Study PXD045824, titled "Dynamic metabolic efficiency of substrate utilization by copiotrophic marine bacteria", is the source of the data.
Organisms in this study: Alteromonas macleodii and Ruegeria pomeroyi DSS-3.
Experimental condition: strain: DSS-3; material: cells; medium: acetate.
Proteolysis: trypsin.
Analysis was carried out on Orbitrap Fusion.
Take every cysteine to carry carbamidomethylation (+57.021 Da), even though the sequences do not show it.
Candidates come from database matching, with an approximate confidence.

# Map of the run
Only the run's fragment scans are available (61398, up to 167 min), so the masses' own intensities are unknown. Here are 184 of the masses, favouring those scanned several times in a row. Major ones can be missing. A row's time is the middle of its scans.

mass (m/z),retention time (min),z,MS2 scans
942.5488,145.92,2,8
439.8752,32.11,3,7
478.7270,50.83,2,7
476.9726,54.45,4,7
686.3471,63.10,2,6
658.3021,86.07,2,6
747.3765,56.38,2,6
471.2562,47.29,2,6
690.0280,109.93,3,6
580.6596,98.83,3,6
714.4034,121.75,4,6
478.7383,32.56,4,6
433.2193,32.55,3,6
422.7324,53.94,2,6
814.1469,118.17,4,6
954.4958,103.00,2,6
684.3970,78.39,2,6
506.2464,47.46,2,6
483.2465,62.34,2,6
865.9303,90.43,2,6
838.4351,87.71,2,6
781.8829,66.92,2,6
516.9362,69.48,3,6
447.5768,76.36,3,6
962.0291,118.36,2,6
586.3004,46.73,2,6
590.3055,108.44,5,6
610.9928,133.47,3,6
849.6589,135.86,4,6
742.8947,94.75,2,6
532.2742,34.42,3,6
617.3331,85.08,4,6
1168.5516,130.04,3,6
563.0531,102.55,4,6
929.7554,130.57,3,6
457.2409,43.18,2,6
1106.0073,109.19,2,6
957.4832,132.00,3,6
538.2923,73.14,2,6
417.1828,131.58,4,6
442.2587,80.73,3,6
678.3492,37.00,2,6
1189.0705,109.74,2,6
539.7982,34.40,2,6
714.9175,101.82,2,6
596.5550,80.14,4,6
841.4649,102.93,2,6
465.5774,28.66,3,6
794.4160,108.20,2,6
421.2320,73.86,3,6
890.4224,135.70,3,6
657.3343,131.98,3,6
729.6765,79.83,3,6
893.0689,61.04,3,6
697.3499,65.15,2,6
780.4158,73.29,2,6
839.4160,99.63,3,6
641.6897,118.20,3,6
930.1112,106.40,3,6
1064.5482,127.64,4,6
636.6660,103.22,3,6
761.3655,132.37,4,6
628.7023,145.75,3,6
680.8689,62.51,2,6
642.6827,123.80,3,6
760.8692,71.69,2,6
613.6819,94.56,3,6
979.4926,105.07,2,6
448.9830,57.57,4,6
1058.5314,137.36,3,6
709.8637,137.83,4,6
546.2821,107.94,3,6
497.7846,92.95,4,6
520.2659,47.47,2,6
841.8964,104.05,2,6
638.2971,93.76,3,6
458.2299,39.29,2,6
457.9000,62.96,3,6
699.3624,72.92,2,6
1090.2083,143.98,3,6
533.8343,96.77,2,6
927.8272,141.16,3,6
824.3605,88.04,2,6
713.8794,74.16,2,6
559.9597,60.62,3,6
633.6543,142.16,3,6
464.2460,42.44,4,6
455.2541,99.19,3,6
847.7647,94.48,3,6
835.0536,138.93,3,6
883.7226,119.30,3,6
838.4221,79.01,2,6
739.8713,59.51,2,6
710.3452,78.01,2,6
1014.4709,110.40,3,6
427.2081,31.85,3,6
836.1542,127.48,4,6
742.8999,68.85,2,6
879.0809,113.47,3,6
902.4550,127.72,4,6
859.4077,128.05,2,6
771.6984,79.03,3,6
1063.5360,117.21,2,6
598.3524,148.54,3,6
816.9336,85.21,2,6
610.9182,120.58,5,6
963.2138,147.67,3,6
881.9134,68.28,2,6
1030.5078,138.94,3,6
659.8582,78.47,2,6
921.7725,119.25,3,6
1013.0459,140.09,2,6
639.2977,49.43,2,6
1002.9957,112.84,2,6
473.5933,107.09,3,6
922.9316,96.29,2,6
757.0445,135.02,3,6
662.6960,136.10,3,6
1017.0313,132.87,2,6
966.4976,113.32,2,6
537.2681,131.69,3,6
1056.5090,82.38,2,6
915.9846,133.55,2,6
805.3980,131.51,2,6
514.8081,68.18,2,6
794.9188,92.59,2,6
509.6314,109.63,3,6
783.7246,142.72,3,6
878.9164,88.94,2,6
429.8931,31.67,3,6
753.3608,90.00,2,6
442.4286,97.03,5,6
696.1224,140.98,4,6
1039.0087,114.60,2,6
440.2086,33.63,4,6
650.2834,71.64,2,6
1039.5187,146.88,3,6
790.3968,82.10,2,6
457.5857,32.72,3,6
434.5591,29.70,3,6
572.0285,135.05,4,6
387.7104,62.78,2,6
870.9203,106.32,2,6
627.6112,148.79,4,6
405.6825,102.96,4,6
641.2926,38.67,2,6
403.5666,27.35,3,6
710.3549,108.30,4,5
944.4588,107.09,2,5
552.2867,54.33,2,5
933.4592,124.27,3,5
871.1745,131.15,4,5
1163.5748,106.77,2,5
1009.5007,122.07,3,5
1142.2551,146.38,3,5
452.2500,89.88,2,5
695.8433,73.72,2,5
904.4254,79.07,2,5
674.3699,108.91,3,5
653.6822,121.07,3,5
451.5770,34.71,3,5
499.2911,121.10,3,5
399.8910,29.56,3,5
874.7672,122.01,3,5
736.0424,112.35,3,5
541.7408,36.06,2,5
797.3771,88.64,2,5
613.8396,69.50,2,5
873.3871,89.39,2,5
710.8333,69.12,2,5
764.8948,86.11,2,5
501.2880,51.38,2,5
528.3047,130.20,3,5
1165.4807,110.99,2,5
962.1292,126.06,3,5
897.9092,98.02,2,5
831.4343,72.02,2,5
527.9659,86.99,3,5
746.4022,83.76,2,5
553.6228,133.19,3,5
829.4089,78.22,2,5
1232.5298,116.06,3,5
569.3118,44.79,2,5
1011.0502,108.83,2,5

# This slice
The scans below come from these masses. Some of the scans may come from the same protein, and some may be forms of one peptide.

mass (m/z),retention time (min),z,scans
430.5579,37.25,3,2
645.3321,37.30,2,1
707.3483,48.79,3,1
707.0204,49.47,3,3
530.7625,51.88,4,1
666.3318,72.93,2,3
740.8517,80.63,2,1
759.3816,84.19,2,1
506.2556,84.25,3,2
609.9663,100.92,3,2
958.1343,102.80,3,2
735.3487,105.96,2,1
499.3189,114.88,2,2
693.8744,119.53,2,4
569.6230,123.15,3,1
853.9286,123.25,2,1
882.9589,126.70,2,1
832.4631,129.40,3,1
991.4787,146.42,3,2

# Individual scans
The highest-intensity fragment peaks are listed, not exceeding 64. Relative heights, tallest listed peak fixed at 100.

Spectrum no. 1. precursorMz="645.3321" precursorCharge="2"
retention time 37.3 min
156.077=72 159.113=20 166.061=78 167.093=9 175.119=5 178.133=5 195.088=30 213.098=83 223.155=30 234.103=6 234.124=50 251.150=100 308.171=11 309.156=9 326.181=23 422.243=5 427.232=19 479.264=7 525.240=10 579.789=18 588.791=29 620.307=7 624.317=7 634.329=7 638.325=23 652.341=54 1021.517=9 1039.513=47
Annotation: y1 at 156.077 | y2-H2O at 195.088 | y2 at 213.098 | a2 at 223.155 | b2 at 251.150 | b3 at 308.171 | y3 at 326.181 | y4 at 427.232 | y11-H2O^2 at 579.789 | y11^2 at 588.791 | y6-H2O at 634.329 | b6 at 638.325 | y6 at 652.341 | y10 at 1039.513
Candidate: IHGTTQPQTIGH
Est. probability: 99%
Close rivals: none
From: ErfK/YbiS/YcfS/YnhG family protein/Tat domain protein (SPO0438, Q5LWA4)

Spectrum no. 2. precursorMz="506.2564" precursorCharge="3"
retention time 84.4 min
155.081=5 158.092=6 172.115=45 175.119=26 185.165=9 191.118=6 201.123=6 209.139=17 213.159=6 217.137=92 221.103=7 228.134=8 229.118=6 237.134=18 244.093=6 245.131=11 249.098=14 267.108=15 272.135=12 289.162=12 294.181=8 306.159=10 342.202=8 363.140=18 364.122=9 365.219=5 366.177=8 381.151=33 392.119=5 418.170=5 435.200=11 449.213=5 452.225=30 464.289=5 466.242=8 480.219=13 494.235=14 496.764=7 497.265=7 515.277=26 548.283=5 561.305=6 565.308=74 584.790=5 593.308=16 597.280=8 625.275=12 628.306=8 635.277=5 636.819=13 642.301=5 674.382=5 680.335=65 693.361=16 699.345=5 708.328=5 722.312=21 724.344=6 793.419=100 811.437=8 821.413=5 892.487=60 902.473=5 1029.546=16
Annotation: y1-NH3 at 158.092 | y1 at 175.119 | int VI-CO at 185.165 | int ID-CO at 201.123 | int HV-CO at 209.139 | int VI at 213.159 | a2 at 217.137 | int LN at 228.134 | int ID at 229.118 | int HV at 237.134 | int NE at 244.093 | b2 at 245.131 | int EH-H2O at 249.098 | int EH at 267.108 | y2-NH3 at 272.135 | y2 at 289.162 | int IDL at 342.202 | int NEH-H2O at 363.140 | int EHV at 366.177 | int NEH at 381.151 | y3-NH3 at 435.200 | y3 at 452.225 | int NEHV at 480.219 | int LNEH at 494.235 | y8^2 at 515.277 | y4-NH3 at 548.283 | y4 at 565.308 | a5 at 597.280 | b5 at 625.275 | y10-NH3^2 at 628.306 | y10^2 at 636.819 | y5 at 680.335 | y11^2 at 693.361 | b6 at 724.344 | y6 at 793.419 | y7 at 892.487 | y8 at 1029.546
Candidate: MLNEHVIDLYNR
Est. probability: 99%
Close rivals: none
From: ErfK/YbiS/YcfS/YnhG family protein/Tat domain protein (SPO0438, Q5LWA4)

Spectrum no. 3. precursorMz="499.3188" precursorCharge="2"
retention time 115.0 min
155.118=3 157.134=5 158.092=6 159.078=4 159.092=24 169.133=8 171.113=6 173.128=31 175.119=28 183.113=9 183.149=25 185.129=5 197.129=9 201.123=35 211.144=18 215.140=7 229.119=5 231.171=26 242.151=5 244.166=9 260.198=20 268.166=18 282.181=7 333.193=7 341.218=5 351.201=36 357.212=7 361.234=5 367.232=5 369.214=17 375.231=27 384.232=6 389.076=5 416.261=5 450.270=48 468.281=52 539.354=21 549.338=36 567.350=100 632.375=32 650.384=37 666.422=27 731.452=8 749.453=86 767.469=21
Annotation: int GT at 159.078 | a2 at 169.133 | int LG at 171.113 | int TV-CO at 173.128 | int TV-H2O at 183.113 | int PL-CO at 183.149 | b2 at 197.129 | int TV at 201.123 | int PL at 211.144 | y2 at 231.171 | int PLG at 268.166 | int GTVV at 357.212 | b4 at 367.232 | int PLGT at 369.214 | b5-H2O at 450.270 | b5 at 468.281 | a6 at 539.354 | b6-H2O at 549.338 | b6 at 567.350 | b7 at 666.422 | b8-H2O at 749.453 | b8 at 767.469
Candidate: VPLGTVVTVL
Est. probability: 99%
Close rivals: none
From: ErfK/YbiS/YcfS/YnhG family protein/Tat domain protein (SPO0438, Q5LWA4)

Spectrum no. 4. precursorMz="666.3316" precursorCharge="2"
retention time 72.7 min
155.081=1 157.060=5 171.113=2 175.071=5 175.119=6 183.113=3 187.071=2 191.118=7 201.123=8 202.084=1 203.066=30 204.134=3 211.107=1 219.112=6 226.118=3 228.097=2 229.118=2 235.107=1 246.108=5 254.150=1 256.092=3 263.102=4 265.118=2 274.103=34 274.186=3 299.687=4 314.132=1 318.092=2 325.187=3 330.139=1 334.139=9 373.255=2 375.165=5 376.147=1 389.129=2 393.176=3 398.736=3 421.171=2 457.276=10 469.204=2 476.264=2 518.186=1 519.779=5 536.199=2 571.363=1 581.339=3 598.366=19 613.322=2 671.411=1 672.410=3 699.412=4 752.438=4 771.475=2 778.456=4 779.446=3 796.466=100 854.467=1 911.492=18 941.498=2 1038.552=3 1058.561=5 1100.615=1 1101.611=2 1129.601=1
Annotation: a2 at 175.071 | y1 at 175.119 | int DA at 187.071 | int AF-CO at 191.118 | b2 at 203.066 | int AF at 219.112 | int PQ at 226.118 | int FD-CO at 235.107 | a3 at 246.108 | b3-H2O at 256.092 | int FD at 263.102 | b3 at 274.103 | y2 at 274.186 | int DPT at 314.132 | int PQV at 325.187 | int DAF at 334.139 | y3 at 373.255 | a4 at 393.176 | y7^2 at 398.736 | b4 at 421.171 | b5-H2O at 518.186 | b5 at 536.199 | y5-NH3 at 581.339 | y5 at 598.366 | y6 at 699.412 | y7-H2O at 778.456 | y7-NH3 at 779.446 | y7 at 796.466 | y8 at 911.492 | y9 at 1058.561 | y10 at 1129.601
Candidate: SDAFDPTPQVVR
Est. probability: 99%
Close rivals: none
From: ErfK/YbiS/YcfS/YnhG family protein/Tat domain protein (SPO0438, Q5LWA4)

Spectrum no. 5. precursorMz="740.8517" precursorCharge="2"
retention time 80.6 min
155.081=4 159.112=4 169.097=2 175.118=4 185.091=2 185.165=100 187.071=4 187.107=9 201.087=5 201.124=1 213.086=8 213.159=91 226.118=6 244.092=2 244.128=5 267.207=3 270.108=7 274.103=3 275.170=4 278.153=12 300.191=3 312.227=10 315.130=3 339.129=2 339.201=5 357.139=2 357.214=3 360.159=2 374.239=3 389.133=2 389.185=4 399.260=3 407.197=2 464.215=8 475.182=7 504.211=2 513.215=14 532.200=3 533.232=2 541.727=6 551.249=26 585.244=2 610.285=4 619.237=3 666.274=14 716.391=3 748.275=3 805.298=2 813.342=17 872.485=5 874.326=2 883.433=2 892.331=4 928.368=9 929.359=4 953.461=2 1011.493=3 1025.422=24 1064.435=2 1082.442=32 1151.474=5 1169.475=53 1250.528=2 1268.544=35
Annotation: int GP at 155.081 | int VS-CO at 159.112 | int VS-H2O at 169.097 | int PD-CO at 185.091 | a2 at 185.165 | int GE at 187.071 | int VS at 187.107 | int PD at 213.086 | b2 at 213.159 | int VSG-H2O at 226.118 | int VSG at 244.128 | int GPD at 270.108 | int SGE at 274.103 | y2 at 278.153 | int IVS at 300.191 | b3 at 312.227 | int SGPD at 357.139 | int IVSG at 357.214 | y3-H2O at 389.185 | b4 at 399.260 | y3 at 407.197 | y4 at 464.215 | int PDFD at 475.182 | y9-H2O^2 at 504.211 | y9^2 at 513.215 | y5-H2O at 533.232 | y10^2 at 541.727 | y5 at 551.249 | y11^2 at 585.244 | int PDFDSG at 619.237 | y6 at 666.274 | y7 at 813.342 | y8 at 928.368 | y9 at 1025.422 | y10-H2O at 1064.435 | y10 at 1082.442 | y11-H2O at 1151.474 | y11 at 1169.475 | y12-H2O at 1250.528 | y12 at 1268.544
Candidate: VIVSGPDFDSGEMK
Est. probability: 99%
Close rivals: none
From: TRAP transporter, 4TM/12TM fusion protein (SPO2186, Q5LRE4)

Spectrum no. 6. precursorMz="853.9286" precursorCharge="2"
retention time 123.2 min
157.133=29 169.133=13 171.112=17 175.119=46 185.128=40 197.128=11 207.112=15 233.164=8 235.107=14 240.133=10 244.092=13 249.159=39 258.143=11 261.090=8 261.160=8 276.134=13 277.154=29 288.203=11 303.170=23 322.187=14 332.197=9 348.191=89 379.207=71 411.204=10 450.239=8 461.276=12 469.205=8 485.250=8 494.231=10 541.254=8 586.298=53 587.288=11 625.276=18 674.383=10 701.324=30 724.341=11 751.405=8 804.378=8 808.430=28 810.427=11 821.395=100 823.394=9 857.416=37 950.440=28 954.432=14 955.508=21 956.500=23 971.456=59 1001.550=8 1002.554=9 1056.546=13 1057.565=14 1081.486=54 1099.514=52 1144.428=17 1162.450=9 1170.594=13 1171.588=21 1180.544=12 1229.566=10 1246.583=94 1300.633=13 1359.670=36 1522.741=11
Annotation: a2 at 157.133 | y1 at 175.119 | b2 at 185.128 | int LF-CO at 233.164 | int LY-CO at 249.159 | int LF at 261.160 | int FQ at 276.134 | int LY at 277.154 | y2 at 322.187 | b3 at 348.191 | b4 at 461.276 | y3 at 485.250 | y9-H2O^2 at 541.254 | y4 at 586.298 | y5 at 701.324 | y7 at 857.416 | y8-NH3 at 954.432 | y8 at 971.456 | y9 at 1099.514 | y10-NH3 at 1229.566 | y10 at 1246.583 | y11 at 1359.670 | y12 at 1522.741
Candidate: ALYLFQNGVDTYFR
Est. probability: 99%
Close rivals: none
From: ErfK/YbiS/YcfS/YnhG family protein/Tat domain protein (SPO0438, Q5LWA4)
Probably mixed in: GDASAEQTDAESFAVMEPVMDGFR/3 at m/z 854.04, with b3 at 244.092 | y3 at 379.207 | y4 at 494.231 | y5 at 625.276 | y6 at 724.341 | y7 at 821.395 | y8 at 950.440 | y9 at 1081.486 | b12 at 1162.450 | y10 at 1180.544

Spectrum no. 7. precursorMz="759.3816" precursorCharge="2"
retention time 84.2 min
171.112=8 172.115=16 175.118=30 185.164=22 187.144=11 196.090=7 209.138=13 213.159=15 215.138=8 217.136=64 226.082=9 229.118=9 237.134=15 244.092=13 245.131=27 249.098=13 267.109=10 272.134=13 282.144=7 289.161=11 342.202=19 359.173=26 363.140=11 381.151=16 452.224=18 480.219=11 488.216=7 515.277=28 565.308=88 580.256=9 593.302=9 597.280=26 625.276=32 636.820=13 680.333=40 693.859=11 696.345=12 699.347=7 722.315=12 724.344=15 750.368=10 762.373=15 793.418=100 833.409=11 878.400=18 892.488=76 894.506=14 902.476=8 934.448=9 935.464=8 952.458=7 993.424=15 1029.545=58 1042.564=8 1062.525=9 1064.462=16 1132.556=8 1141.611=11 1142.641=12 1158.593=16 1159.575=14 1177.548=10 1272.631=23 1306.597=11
Annotation: y1 at 175.118 | int VI-CO at 185.164 | int HV-CO at 209.138 | int VI at 213.159 | a2 at 217.136 | int NE-H2O at 226.082 | int ID at 229.118 | int HV at 237.134 | int NE at 244.092 | b2 at 245.131 | int EH-H2O at 249.098 | int EH at 267.109 | y2-NH3 at 272.134 | y2 at 289.161 | int IDL at 342.202 | b3 at 359.173 | int NEH-H2O at 363.140 | int NEH at 381.151 | y3 at 452.224 | int NEHV at 480.219 | b4 at 488.216 | y8^2 at 515.277 | y4 at 565.308 | a5 at 597.280 | b5 at 625.276 | y10^2 at 636.820 | y5 at 680.333 | a6 at 696.345 | b6 at 724.344 | p-NH3^2 at 750.368 | y6 at 793.418 | y7 at 892.488 | b8-H2O at 934.448 | b8 at 952.458 | y8 at 1029.545 | y9 at 1158.593 | y10 at 1272.631
Candidate: MLNEHVIDLYNR at M+1
Est. probability: 99%
Close rivals: none
From: ErfK/YbiS/YcfS/YnhG family protein/Tat domain protein (SPO0438, Q5LWA4)

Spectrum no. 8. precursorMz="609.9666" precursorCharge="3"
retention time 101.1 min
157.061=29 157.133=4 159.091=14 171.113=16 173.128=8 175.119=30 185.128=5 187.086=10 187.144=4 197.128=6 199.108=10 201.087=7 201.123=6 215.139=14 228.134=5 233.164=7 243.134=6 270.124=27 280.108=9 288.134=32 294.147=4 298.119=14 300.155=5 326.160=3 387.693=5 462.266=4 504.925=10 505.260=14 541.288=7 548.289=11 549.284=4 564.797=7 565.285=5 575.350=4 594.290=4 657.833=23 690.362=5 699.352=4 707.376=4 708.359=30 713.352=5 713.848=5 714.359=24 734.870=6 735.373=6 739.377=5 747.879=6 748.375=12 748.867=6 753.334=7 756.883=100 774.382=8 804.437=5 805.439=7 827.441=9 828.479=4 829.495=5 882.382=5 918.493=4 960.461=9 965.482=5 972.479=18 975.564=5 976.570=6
Annotation: imm W at 159.091 | int PT-CO at 171.113 | y1 at 175.119 | int PT at 199.108 | int IE-CO at 215.139 | int IE at 243.134 | a2 at 288.134 | b2-H2O at 298.119 | y6^2 at 387.693 | y12^3 at 504.925 | y12^3 iso1 at 505.260 | int PTWR at 541.288 | y4 at 548.289 | y9^2 at 564.797 | y10^2 at 657.833 | y11-H2O^2 at 699.352 | y11^2 at 708.359 | y12-H2O^2 at 747.879 | y12-NH3^2 at 748.375 | y12^2 at 756.883 | y6 at 774.382 | y8 at 972.479
Candidate: EWPTWRPTPEMIER
Est. probability: 99%
Close rivals: none
From: ErfK/YbiS/YcfS/YnhG family protein/Tat domain protein (SPO0438, Q5LWA4)

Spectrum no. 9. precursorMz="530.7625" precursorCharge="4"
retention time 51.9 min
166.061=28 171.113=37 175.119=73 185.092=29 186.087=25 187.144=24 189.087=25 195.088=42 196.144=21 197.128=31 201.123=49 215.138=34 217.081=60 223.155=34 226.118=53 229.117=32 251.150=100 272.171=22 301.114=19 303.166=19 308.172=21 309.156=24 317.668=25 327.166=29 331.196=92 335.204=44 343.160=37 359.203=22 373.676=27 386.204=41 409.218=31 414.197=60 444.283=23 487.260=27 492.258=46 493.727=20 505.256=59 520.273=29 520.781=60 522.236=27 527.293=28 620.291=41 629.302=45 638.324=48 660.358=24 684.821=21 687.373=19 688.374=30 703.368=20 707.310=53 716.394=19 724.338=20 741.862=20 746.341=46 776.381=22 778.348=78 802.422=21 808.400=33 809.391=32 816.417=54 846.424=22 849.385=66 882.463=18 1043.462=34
Compared with scan 1, the neutral mass is about 830.37 Da heavier. Recurring here: scan 1's b2, b3 and b6. Shifted by that mass: scan 1's y2 to 1043.462 (y10 here).
Annotation: y1 at 175.119 | a2 at 223.155 | b2 at 251.150 | b3 at 308.172 | int TQP-H2O at 309.156 | int TQP at 327.166 | b4 at 409.218 | b5-H2O at 492.258 | y9^2 at 493.727 | y4 at 505.256 | y10^2 at 522.236 | y12^2 at 629.302 | b6 at 638.324 | y13-NH3^2 at 684.821 | y6 at 707.310 | y14^2 at 741.862 | y7 at 778.348 | b16^2 at 808.400 | y8 at 849.385 | y10 at 1043.462
Candidate: IHGTTQPQTIGHAASN(deam)GCIR
Est. probability: 99%
Close rivals: none
From: ErfK/YbiS/YcfS/YnhG family protein/Tat domain protein (SPO0438, Q5LWA4)

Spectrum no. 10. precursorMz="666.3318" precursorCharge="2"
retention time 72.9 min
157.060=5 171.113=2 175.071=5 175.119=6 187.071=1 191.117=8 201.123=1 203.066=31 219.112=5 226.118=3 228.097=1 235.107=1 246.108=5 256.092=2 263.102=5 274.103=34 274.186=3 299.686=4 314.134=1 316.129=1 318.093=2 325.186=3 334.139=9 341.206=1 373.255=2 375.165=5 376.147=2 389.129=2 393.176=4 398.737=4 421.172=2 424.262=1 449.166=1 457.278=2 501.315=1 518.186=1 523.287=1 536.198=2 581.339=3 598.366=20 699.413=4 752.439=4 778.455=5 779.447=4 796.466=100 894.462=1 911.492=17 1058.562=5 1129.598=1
The same precursor as scan 4 and at about the same time. Shared peaks include that scan's y3, y5, y6, y7, y7^2, y8, y9 and y10.
Annotation: a2 at 175.071 | y1 at 175.119 | int DA at 187.071 | int AF-CO at 191.117 | b2 at 203.066 | int AF at 219.112 | int PQ at 226.118 | int FD-CO at 235.107 | a3 at 246.108 | b3-H2O at 256.092 | int FD at 263.102 | b3 at 274.103 | y2 at 274.186 | int DPT at 314.134 | int PQV at 325.186 | int DAF at 334.139 | y6-H2O^2 at 341.206 | y3 at 373.255 | a4 at 393.176 | y7^2 at 398.737 | b4 at 421.172 | int DAFD at 449.166 | y4 at 501.315 | b5-H2O at 518.186 | int PTPQV at 523.287 | b5 at 536.198 | y5-NH3 at 581.339 | y5 at 598.366 | y6 at 699.413 | y7-H2O at 778.455 | y7-NH3 at 779.447 | y7 at 796.466 | y8-NH3 at 894.462 | y8 at 911.492 | y9 at 1058.562 | y10 at 1129.598
Candidate: SDAFDPTPQVVR
Est. probability: 99%
Close rivals: none
From: ErfK/YbiS/YcfS/YnhG family protein/Tat domain protein (SPO0438, Q5LWA4)

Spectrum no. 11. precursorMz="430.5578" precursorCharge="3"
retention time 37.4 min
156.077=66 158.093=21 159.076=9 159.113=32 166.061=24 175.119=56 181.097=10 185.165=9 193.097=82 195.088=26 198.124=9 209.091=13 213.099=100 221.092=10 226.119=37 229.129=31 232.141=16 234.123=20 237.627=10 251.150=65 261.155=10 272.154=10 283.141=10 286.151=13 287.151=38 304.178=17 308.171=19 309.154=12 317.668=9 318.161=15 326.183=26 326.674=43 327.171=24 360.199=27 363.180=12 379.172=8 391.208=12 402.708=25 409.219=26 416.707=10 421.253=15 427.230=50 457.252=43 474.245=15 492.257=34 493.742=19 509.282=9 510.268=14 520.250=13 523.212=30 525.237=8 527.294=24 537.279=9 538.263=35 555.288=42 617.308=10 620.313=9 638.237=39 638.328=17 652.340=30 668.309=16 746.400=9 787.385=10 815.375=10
The same neutral mass as scan 1, in a different charge state and at about the same time. Recurring here: that scan's b2, b3, b6, y1, y2, y3, y4 and y6.
Annotation: y1 at 156.077 | int GT at 159.076 | y2-H2O at 195.088 | int QP-CO at 198.124 | y2 at 213.099 | int QP at 226.119 | b2 at 251.150 | b3 at 308.171 | y6-H2O^2 at 317.668 | y6-NH3^2 at 318.161 | y3 at 326.183 | y6^2 at 326.674 | b4-H2O at 391.208 | b4 at 409.219 | y4 at 427.230 | b5-H2O at 492.257 | b5 at 510.268 | y5-H2O at 537.279 | y5-NH3 at 538.263 | y5 at 555.288 | b6-H2O at 620.313 | b6 at 638.328 | y6 at 652.340
Candidate: IHGTTQPQTIGH
Est. probability: 99%
Close rivals: none
From: ErfK/YbiS/YcfS/YnhG family protein/Tat domain protein (SPO0438, Q5LWA4)

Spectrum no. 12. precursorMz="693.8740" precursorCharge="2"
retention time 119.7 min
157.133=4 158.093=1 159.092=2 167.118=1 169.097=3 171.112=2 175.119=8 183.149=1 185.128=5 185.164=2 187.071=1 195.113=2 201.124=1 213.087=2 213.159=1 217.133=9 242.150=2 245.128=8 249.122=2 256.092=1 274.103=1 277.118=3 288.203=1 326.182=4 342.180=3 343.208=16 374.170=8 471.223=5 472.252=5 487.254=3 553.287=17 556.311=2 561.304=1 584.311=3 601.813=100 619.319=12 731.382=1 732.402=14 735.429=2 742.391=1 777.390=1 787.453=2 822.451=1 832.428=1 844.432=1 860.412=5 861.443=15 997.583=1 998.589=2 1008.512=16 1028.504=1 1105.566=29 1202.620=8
Annotation: a2 at 157.133 | y1-NH3 at 158.093 | b2-H2O at 167.118 | int AP at 169.097 | y1 at 175.119 | b2 at 185.128 | int PP at 195.113 | int PF-CO at 217.133 | int PF at 245.128 | int FE-CO at 249.122 | int FE at 277.118 | y3-NH3 at 326.182 | int PPF at 342.180 | y3 at 343.208 | int PFE at 374.170 | int PPFE at 471.223 | y4 at 472.252 | int PFEL at 487.254 | y9^2 at 553.287 | int PPFEL at 584.311 | y10^2 at 601.813 | y5 at 619.319 | y6 at 732.402 | y7 at 861.443 | y8 at 1008.512 | y9 at 1105.566 | y10 at 1202.620
Candidate: IAPPFELFEPAR
Est. probability: 99%
Close rivals: none
From: TRAP transporter, 4TM/12TM fusion protein (SPO2186, Q5LRE4)

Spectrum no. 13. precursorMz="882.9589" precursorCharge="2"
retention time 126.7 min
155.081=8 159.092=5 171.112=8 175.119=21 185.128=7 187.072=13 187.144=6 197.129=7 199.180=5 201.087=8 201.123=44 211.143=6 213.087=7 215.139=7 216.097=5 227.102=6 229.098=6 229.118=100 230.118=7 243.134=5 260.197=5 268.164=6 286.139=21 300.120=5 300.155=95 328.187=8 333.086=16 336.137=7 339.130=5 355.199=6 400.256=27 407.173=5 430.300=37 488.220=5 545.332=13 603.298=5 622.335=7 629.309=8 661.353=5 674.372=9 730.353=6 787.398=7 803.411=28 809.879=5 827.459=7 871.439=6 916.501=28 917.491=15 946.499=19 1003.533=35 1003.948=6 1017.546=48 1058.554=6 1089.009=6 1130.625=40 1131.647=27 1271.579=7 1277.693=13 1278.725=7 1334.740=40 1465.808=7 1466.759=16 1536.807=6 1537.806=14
Annotation: int GL at 171.112 | int LT-CO at 187.144 | int LT-H2O at 197.129 | int EA at 201.087 | a2 at 201.123 | int LT at 215.139 | b2 at 229.118 | int LE at 243.134 | y2 at 260.197 | int DGL at 286.139 | b3 at 300.155 | int MGF at 336.137 | int AMGF at 407.173 | y4 at 430.300 | b5 at 488.220 | y5 at 545.332 | y6 at 674.372 | b7-H2O at 730.353 | y7 at 803.411 | y8 at 916.501 | y9 at 1017.546 | y10 at 1130.625 | y11 at 1277.693 | y12 at 1334.740 | y14 at 1536.807
Candidate: VEAMGFLTLEEDGLIK
Est. probability: 99%
Close rivals: none
From: TRAP transporter, 4TM/12TM fusion protein (SPO2186, Q5LRE4)

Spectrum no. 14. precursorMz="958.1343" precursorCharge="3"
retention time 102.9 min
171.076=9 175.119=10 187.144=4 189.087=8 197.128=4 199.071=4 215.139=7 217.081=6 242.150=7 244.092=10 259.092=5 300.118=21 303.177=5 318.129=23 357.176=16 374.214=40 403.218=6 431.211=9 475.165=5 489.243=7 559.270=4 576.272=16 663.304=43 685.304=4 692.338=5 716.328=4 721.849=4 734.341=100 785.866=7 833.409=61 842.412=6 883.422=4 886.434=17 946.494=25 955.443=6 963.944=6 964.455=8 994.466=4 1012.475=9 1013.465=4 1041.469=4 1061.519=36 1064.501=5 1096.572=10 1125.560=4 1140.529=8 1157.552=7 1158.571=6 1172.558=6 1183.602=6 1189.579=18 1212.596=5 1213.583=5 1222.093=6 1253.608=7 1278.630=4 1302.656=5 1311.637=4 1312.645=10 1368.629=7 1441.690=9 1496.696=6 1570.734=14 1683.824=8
Annotation: b2-H2O at 171.076 | y1 at 175.119 | b2 at 189.087 | int SE-H2O at 199.071 | int SE at 217.081 | int IQ at 242.150 | int QD at 244.092 | int EE at 259.092 | b3-H2O at 300.118 | y3 at 303.177 | b3 at 318.129 | int LQD at 357.176 | y4 at 374.214 | a4 at 403.218 | b4 at 431.211 | int SEEE at 475.165 | y5 at 489.243 | b5 at 559.270 | y6 at 576.272 | y7 at 663.304 | int PLSEEE at 685.304 | y8-H2O at 716.328 | y8 at 734.341 | b14^2 at 785.866 | y9 at 833.409 | b15^2 at 842.412 | b8 at 886.434 | y10 at 946.494 | b17-NH3^2 at 955.443 | y11 at 1061.519 | b10 at 1096.572 | y12-NH3 at 1172.558 | b11 at 1183.602 | y12 at 1189.579 | y23-H2O^2 at 1212.596 | y13 at 1302.656 | b12 at 1312.645 | b13 at 1441.690 | b14 at 1570.734 | b15 at 1683.824
Candidate: TSEIQGNRPLSEEELQDLVASSDAGAR
Est. probability: 99%
Close rivals: none
From: TRAP transporter, 4TM/12TM fusion protein (SPO2186, Q5LRE4)

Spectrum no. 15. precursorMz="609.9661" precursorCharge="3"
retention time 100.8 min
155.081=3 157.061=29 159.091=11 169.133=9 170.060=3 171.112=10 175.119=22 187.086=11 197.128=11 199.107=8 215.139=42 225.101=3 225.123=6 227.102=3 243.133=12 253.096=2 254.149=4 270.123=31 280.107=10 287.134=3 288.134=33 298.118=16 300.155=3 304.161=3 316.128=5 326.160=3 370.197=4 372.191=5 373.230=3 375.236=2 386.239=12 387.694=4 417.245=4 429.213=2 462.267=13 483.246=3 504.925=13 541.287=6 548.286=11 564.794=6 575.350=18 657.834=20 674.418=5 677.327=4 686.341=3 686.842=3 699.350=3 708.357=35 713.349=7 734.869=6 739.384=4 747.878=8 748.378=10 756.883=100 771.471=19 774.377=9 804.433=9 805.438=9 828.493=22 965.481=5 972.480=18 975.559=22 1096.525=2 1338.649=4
The same precursor as scan 8 and at about the same time. Recurring here: scan 8's y6, y6^2, y8, y9^2, y10^2, y11^2, y12^2 and y12^3.
Annotation: imm W at 159.091 | int PT-CO at 171.112 | y1 at 175.119 | int PT at 199.107 | int PE at 227.102 | y2-NH3 at 287.134 | a2 at 288.134 | b2-H2O at 298.118 | y2 at 304.161 | b2 at 316.128 | y6^2 at 387.694 | y3 at 417.245 | y7-H2O^2 at 429.213 | y12^3 at 504.925 | int PTWR at 541.287 | y4 at 548.286 | y9^2 at 564.794 | y10^2 at 657.834 | y5 at 677.327 | y11-H2O^2 at 699.350 | y11^2 at 708.357 | int PTWRPT at 739.384 | y12-H2O^2 at 747.878 | y12-H2O^2 iso1 at 748.378 | y12^2 at 756.883 | y6 at 774.377 | y8 at 972.480
Candidate: EWPTWRPTPEMIER
Est. probability: 99%
Close rivals: none
From: ErfK/YbiS/YcfS/YnhG family protein/Tat domain protein (SPO0438, Q5LWA4)
Probably mixed in: EIFGPVLSTVR/2 at m/z 609.35, with b2 at 243.133 | y3 at 375.236 | y4 at 462.267 | y5 at 575.350 | y6 at 674.418 | y7 at 771.471 | y8 at 828.493 | y9 at 975.559

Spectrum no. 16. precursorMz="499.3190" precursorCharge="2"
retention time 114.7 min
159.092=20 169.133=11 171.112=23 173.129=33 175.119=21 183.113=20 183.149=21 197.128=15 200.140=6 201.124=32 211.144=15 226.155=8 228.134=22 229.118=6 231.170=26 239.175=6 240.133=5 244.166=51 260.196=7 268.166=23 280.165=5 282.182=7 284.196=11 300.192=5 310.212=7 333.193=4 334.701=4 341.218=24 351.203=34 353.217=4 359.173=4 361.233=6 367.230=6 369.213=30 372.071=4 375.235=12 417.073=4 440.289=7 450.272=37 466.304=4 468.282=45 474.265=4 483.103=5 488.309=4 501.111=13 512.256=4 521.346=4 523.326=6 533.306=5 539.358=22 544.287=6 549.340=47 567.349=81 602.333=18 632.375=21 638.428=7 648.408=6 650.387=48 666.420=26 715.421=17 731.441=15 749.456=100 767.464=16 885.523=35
Same precursor as scan 3 and at about the same time. Recurring here: scan 3's b2, b4, b5, b6, b7, b8 and y2.
Annotation: a2 at 169.133 | b2 at 197.128 | y2 at 231.170 | int PLG at 268.166 | int TVV-H2O at 282.182 | int TVV at 300.192 | b3 at 310.212 | b4 at 367.230 | int PLGT at 369.213 | a5 at 440.289 | b5-H2O at 450.272 | b5 at 468.282 | a6 at 539.358 | b6-H2O at 549.340 | b6 at 567.349 | b7-H2O at 648.408 | b7 at 666.420 | b8-H2O at 749.456 | b8 at 767.464
Candidate: VPLGTVVTVL
Est. probability: 98%
Close rivals: none
From: ErfK/YbiS/YcfS/YnhG family protein/Tat domain protein (SPO0438, Q5LWA4)
Probably mixed in: IGLLNLMPK/2 at m/z 499.81, with b2 at 171.112 | y2 at 244.166 | b3 at 284.196 | y5 at 602.333 | y6 at 715.421 | y8 at 885.523

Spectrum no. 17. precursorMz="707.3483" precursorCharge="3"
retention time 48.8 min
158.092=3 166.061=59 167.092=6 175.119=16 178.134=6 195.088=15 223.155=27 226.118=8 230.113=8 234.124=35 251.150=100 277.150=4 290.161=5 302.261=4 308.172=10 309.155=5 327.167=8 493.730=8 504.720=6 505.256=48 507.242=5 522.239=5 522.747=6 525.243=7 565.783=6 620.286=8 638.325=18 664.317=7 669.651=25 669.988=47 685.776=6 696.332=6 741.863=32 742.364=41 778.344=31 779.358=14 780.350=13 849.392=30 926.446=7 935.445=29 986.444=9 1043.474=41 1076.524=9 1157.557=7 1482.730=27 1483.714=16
Same neutral mass as scan 9, at another charge, but 3 min earlier. Recurring here: that scan's y1, y4, y7, y8, y9^2, y10, y10^2 and y14^2.
Annotation: y1-NH3 at 158.092 | int HG-CO at 167.092 | y1 at 175.119 | int HG at 195.088 | a2 at 223.155 | int QP at 226.118 | int TQ at 230.113 | b2 at 251.150 | b3-H2O at 290.161 | b3 at 308.172 | int TQP-H2O at 309.155 | int TQP at 327.167 | y9^2 at 493.730 | y4 at 505.256 | y10^2 at 522.239 | y5 at 620.286 | b6 at 638.325 | y19^3 at 669.651 | y19^3 iso1 at 669.988 | y14^2 at 741.863 | b15-NH3^2 at 742.364 | y7 at 778.344 | y8 at 849.392 | y18-H2O^2 at 926.446 | y18^2 at 935.445 | y9 at 986.444 | y10 at 1043.474 | y14 at 1482.730 | b15-NH3 at 1483.714
Candidate: IHGTTQPQTIGHAASN(deam)GCIR
Est. probability: 99%
Close rivals: none
From: ErfK/YbiS/YcfS/YnhG family protein/Tat domain protein (SPO0438, Q5LWA4)

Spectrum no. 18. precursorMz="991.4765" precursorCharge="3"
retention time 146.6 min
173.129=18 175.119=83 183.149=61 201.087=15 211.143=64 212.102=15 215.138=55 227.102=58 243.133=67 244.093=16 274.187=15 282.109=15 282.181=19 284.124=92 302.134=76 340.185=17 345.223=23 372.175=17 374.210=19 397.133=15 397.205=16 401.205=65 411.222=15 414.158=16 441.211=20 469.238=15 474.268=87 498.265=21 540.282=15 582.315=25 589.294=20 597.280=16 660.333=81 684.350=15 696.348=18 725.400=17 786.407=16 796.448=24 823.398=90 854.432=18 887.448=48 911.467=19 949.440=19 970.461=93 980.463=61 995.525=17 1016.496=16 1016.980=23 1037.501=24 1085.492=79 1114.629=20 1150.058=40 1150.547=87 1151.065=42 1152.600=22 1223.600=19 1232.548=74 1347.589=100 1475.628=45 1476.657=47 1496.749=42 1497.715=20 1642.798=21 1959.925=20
Annotation: y1 at 175.119 | int PL-CO at 183.149 | int AE at 201.087 | int PL at 211.143 | a2 at 215.138 | int EP at 227.102 | b2 at 243.133 | int QD at 244.093 | y2 at 274.187 | int PIA at 282.181 | int EPL at 340.185 | y3 at 345.223 | b3 at 372.175 | int IAES at 401.205 | int PIAE at 411.222 | b4 at 469.238 | y4 at 474.268 | b5 at 582.315 | y5 at 589.294 | y6 at 660.333 | b7 at 786.407 | y7 at 823.398 | b8 at 887.448 | y8 at 970.461 | y9 at 1085.492 | y10 at 1232.548 | y11 at 1347.589 | y12 at 1475.628
Candidate: LEEPLFGTPIAESLQDFDFYADEAVR
Est. probability: 99%
Close rivals: none
From: TRAP transporter, 4TM/12TM fusion protein (SPO2186, Q5LRE4)

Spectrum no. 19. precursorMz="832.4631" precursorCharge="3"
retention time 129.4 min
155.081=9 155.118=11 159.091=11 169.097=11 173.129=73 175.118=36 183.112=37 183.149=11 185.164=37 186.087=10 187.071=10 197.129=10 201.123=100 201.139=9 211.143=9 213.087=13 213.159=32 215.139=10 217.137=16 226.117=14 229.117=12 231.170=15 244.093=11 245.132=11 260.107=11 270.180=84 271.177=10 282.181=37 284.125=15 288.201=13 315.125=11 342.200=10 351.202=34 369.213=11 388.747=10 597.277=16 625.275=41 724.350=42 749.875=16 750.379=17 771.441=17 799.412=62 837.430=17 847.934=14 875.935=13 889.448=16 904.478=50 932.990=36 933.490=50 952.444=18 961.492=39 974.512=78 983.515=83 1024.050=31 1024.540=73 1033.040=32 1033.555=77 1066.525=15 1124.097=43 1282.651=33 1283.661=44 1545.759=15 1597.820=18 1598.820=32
Compared with scan 2, this peptide measures about 978.62 Da heavier. The peaks in common include that scan's b2, b5 and b6.
Annotation: y2-H2O at 213.159 | a2 at 217.137 | y2 at 231.170 | b2 at 245.132 | int IDL at 342.200 | int PLGT at 369.213 | a5 at 597.277 | b5 at 625.275 | b6 at 724.350 | b12^2 at 749.875 | b12^2 iso1 at 750.379 | b13^2 at 799.412 | b7 at 837.430 | b14^2 at 847.934 | b15^2 at 904.478 | b16^2 at 932.990 | b16^2 iso1 at 933.490 | b8 at 952.444 | b17-H2O^2 at 974.512 | b17^2 at 983.515 | b18-H2O^2 at 1024.050 | b18-NH3^2 at 1024.540 | b18^2 at 1033.040 | b20-H2O^2 at 1124.097 | b13 at 1597.820 | b13 iso1 at 1598.820
Candidate: MLNEHVIDLYNRVPLGTVVTVL
Est. probability: 99%
Close rivals: none
From: ErfK/YbiS/YcfS/YnhG family protein/Tat domain protein (SPO0438, Q5LWA4)

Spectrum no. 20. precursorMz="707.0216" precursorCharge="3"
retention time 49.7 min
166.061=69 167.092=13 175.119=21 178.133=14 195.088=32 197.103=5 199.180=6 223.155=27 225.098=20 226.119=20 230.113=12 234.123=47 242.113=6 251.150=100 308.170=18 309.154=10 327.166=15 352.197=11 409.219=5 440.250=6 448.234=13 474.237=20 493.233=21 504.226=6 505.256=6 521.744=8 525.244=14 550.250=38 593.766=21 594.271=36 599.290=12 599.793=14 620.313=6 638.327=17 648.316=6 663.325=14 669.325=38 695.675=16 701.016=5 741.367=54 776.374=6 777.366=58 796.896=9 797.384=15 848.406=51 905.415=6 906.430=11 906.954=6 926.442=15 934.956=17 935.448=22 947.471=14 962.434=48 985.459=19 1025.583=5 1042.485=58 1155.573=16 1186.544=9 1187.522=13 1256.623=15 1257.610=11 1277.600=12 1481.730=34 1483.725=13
Relative to scan 9, this peptide measures about 0.98 Da lighter. Recurring here: that scan's b2, b3, b4, b6, y1 and y4. Shifted by that mass, divided by the ion's charge: scan 9's y7 to 777.366, y8 to 848.406, y9^2 to 493.233, y10 to 1042.485, y10^2 to 521.744.
Annotation: int HG-CO at 167.092 | y1 at 175.119 | int HG at 195.088 | a2 at 223.155 | int QP at 226.119 | int TQ at 230.113 | b2 at 251.150 | b3 at 308.170 | int TQP-H2O at 309.154 | int TQP at 327.166 | b4 at 409.219 | int PQTI at 440.250 | y3 at 448.234 | b9-NH3^2 at 474.237 | y9^2 at 493.233 | y4 at 505.256 | y10^2 at 521.744 | b6-H2O at 620.313 | b6 at 638.327 | y19^3 at 669.325 | p-H2O^3 at 701.016 | y14^2 at 741.367 | y7 at 777.366 | y8 at 848.406 | y18-NH3^2 at 926.442 | y18^2 at 934.956 | y9 at 985.459 | y10 at 1042.485 | y11 at 1155.573 | y12 at 1256.623 | y14 at 1481.730 | b15-NH3 at 1483.725
Candidate: IHGTTQPQTIGHAASNGCIR
Est. probability: 99%
Close rivals: none
From: ErfK/YbiS/YcfS/YnhG family protein/Tat domain protein (SPO0438, Q5LWA4)
Probably mixed in: LLSHGEQAEAAMR/2 at m/z 706.85, with y6 at 648.316 | y7 at 776.374 | y8 at 905.415 | y9 at 962.434

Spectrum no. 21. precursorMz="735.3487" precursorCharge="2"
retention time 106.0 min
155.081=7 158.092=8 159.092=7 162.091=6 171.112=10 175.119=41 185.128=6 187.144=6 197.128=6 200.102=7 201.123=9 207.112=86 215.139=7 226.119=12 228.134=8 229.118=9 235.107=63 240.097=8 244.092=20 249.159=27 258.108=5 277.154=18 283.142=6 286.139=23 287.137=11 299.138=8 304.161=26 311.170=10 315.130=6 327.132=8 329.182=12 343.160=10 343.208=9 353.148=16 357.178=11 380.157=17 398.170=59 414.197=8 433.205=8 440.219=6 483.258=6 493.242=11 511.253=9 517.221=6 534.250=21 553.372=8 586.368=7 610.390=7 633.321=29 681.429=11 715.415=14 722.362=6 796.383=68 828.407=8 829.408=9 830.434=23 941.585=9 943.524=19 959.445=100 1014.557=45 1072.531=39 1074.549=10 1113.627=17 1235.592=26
Annotation: y1-NH3 at 158.092 | y1 at 175.119 | int VT at 201.123 | a2 at 207.112 | b2 at 235.107 | int YL-CO at 249.159 | int YL at 277.154 | y2-NH3 at 287.137 | int YY-CO at 299.138 | y2 at 304.161 | int YY at 327.132 | b3-H2O at 380.157 | b3 at 398.170 | y3 at 433.205 | int YLY at 440.219 | a4 at 483.258 | b4-H2O at 493.242 | b4 at 511.253 | y4-NH3 at 517.221 | y4 at 534.250 | y5 at 633.321 | y6 at 796.383 | y7 at 959.445 | y8 at 1072.531 | y9 at 1235.592
Candidate: SFYLYYVTEER
Est. probability: 99%
Close rivals: none
From: ErfK/YbiS/YcfS/YnhG family protein/Tat domain protein (SPO0438, Q5LWA4)
Probably mixed in: LDGAVALDEIAQVR/2 at m/z 735.40, with b2 at 229.118 | b3 at 286.139 | b4 at 357.178 | y5 at 586.368 | y7 at 830.434 | y8 at 943.524 | y9 at 1014.557 | y10 at 1113.627

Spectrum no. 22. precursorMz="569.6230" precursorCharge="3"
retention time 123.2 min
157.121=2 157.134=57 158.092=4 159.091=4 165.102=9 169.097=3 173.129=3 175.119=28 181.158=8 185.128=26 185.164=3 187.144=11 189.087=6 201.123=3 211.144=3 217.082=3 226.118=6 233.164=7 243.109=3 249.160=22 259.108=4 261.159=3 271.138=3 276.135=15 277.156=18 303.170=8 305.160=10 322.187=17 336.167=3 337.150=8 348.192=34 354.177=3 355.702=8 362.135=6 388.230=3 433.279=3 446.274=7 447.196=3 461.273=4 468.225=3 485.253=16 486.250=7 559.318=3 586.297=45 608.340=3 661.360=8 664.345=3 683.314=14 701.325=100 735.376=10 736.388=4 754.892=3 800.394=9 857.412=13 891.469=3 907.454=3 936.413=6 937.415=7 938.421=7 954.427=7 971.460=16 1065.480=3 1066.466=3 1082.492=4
The same neutral mass as scan 6, at another charge and at about the same time. The peaks in common include that scan's b4, y1, y2, y3, y4, y5, y7 and y8.
Annotation: a2 at 157.134 | y1-NH3 at 158.092 | y1 at 175.119 | b2 at 185.128 | int DT-CO at 189.087 | int DT at 217.082 | int LF-CO at 233.164 | int QN at 243.109 | int LY-CO at 249.160 | int LF at 261.159 | int NGV at 271.138 | int FQ at 276.135 | int LY at 277.156 | y2-NH3 at 305.160 | y2 at 322.187 | b3 at 348.192 | a4 at 433.279 | int FQNG at 447.196 | b4 at 461.273 | y3-NH3 at 468.225 | y3 at 485.253 | y4 at 586.297 | b5 at 608.340 | y5-H2O at 683.314 | y5 at 701.325 | y6 at 800.394 | y7 at 857.412 | b8 at 907.454 | y8-NH3 at 954.427 | y8 at 971.460 | y9-NH3 at 1082.492
Candidate: ALYLFQNGVDTYFR
Est. probability: 99%
Close rivals: none
From: ErfK/YbiS/YcfS/YnhG family protein/Tat domain protein (SPO0438, Q5LWA4)

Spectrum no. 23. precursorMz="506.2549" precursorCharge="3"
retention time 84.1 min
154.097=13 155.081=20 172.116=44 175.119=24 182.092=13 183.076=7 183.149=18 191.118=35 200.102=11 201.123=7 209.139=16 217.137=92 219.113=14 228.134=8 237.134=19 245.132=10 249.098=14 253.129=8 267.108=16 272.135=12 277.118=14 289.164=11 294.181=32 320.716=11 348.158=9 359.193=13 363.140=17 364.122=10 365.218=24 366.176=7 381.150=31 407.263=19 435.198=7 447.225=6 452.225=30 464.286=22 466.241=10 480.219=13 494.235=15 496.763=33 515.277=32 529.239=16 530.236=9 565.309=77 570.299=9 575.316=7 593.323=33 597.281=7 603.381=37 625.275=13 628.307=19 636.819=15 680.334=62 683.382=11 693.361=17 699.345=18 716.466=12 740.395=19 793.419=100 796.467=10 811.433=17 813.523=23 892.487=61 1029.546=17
Same precursor as scan 2 and at about the same time. The peaks in common include that scan's y4, y5, y6, y7, y8, y8^2, y10^2 and y11^2.
Annotation: y1 at 175.119 | int HV-CO at 209.139 | a2 at 217.137 | int LN at 228.134 | int HV at 237.134 | b2 at 245.132 | int EH-H2O at 249.098 | int EH at 267.108 | y2-NH3 at 272.135 | y2 at 289.164 | int NEH-H2O at 363.140 | int EHV at 366.176 | int NEH at 381.150 | y3-NH3 at 435.198 | y3 at 452.225 | int NEHV at 480.219 | int LNEH at 494.235 | y8^2 at 515.277 | y4 at 565.309 | a5 at 597.281 | b5 at 625.275 | y10-NH3^2 at 628.307 | y10^2 at 636.819 | y5 at 680.334 | y11^2 at 693.361 | y6 at 793.419 | y7 at 892.487 | y8 at 1029.546
Candidate: MLNEHVIDLYNR
Est. probability: 99%
Close rivals: none
From: ErfK/YbiS/YcfS/YnhG family protein/Tat domain protein (SPO0438, Q5LWA4)

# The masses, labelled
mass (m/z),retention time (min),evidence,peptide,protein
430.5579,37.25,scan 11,IHGTTQPQTIGH,ErfK/YbiS/YcfS/YnhG family protein/Tat domain protein (Q5LWA4)
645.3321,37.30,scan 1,IHGTTQPQTIGH,ErfK/YbiS/YcfS/YnhG family protein/Tat domain protein (Q5LWA4)
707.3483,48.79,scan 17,IHGTTQPQTIGHAASN(deam)GCIR,ErfK/YbiS/YcfS/YnhG family protein/Tat domain protein (Q5LWA4)
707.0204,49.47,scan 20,IHGTTQPQTIGHAASNGCIR,ErfK/YbiS/YcfS/YnhG family protein/Tat domain protein (Q5LWA4)
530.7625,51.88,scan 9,IHGTTQPQTIGHAASN(deam)GCIR,ErfK/YbiS/YcfS/YnhG family protein/Tat domain protein (Q5LWA4)
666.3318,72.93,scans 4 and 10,SDAFDPTPQVVR,ErfK/YbiS/YcfS/YnhG family protein/Tat domain protein (Q5LWA4)
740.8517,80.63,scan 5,VIVSGPDFDSGEMK,"TRAP transporter, 4TM/12TM fusion protein (Q5LRE4)"
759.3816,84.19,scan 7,MLNEHVIDLYNR at M+1,ErfK/YbiS/YcfS/YnhG family protein/Tat domain protein (Q5LWA4)
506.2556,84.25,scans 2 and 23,MLNEHVIDLYNR,ErfK/YbiS/YcfS/YnhG family protein/Tat domain protein (Q5LWA4)
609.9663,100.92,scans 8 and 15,EWPTWRPTPEMIER,ErfK/YbiS/YcfS/YnhG family protein/Tat domain protein (Q5LWA4)
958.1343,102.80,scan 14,TSEIQGNRPLSEEELQDLVASSDAGAR,"TRAP transporter, 4TM/12TM fusion protein (Q5LRE4)"
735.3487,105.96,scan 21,SFYLYYVTEER,ErfK/YbiS/YcfS/YnhG family protein/Tat domain protein (Q5LWA4)
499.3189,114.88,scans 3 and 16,VPLGTVVTVL,ErfK/YbiS/YcfS/YnhG family protein/Tat domain protein (Q5LWA4)
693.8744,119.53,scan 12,IAPPFELFEPAR,"TRAP transporter, 4TM/12TM fusion protein (Q5LRE4)"
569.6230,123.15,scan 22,ALYLFQNGVDTYFR,ErfK/YbiS/YcfS/YnhG family protein/Tat domain protein (Q5LWA4)
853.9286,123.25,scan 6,ALYLFQNGVDTYFR,ErfK/YbiS/YcfS/YnhG family protein/Tat domain protein (Q5LWA4)
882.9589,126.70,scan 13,VEAMGFLTLEEDGLIK,"TRAP transporter, 4TM/12TM fusion protein (Q5LRE4)"
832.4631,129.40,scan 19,MLNEHVIDLYNRVPLGTVVTVL,ErfK/YbiS/YcfS/YnhG family protein/Tat domain protein (Q5LWA4)
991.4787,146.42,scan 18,LEEPLFGTPIAESLQDFDFYADEAVR,"TRAP transporter, 4TM/12TM fusion protein (Q5LRE4)"

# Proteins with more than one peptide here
- Scans 1, 2, 3, 4, 6, 7, 8, 9, 10, 11, 15, 16, 17, 19, 20, 21, 22 and 23: 9 peptides of ErfK/YbiS/YcfS/YnhG family protein/Tat domain protein (SPO0438, Q5LWA4). These scans cover residues 26-37, 53-63, 90-103 and 130-185 of its 185 residues.
- Scans 5, 12, 13, 14 and 18: 5 peptides of TRAP transporter, 4TM/12TM fusion protein (SPO2186, Q5LRE4). These scans cover residues 2-28, 728-739, 755-768 and 786-827 of its 869 residues.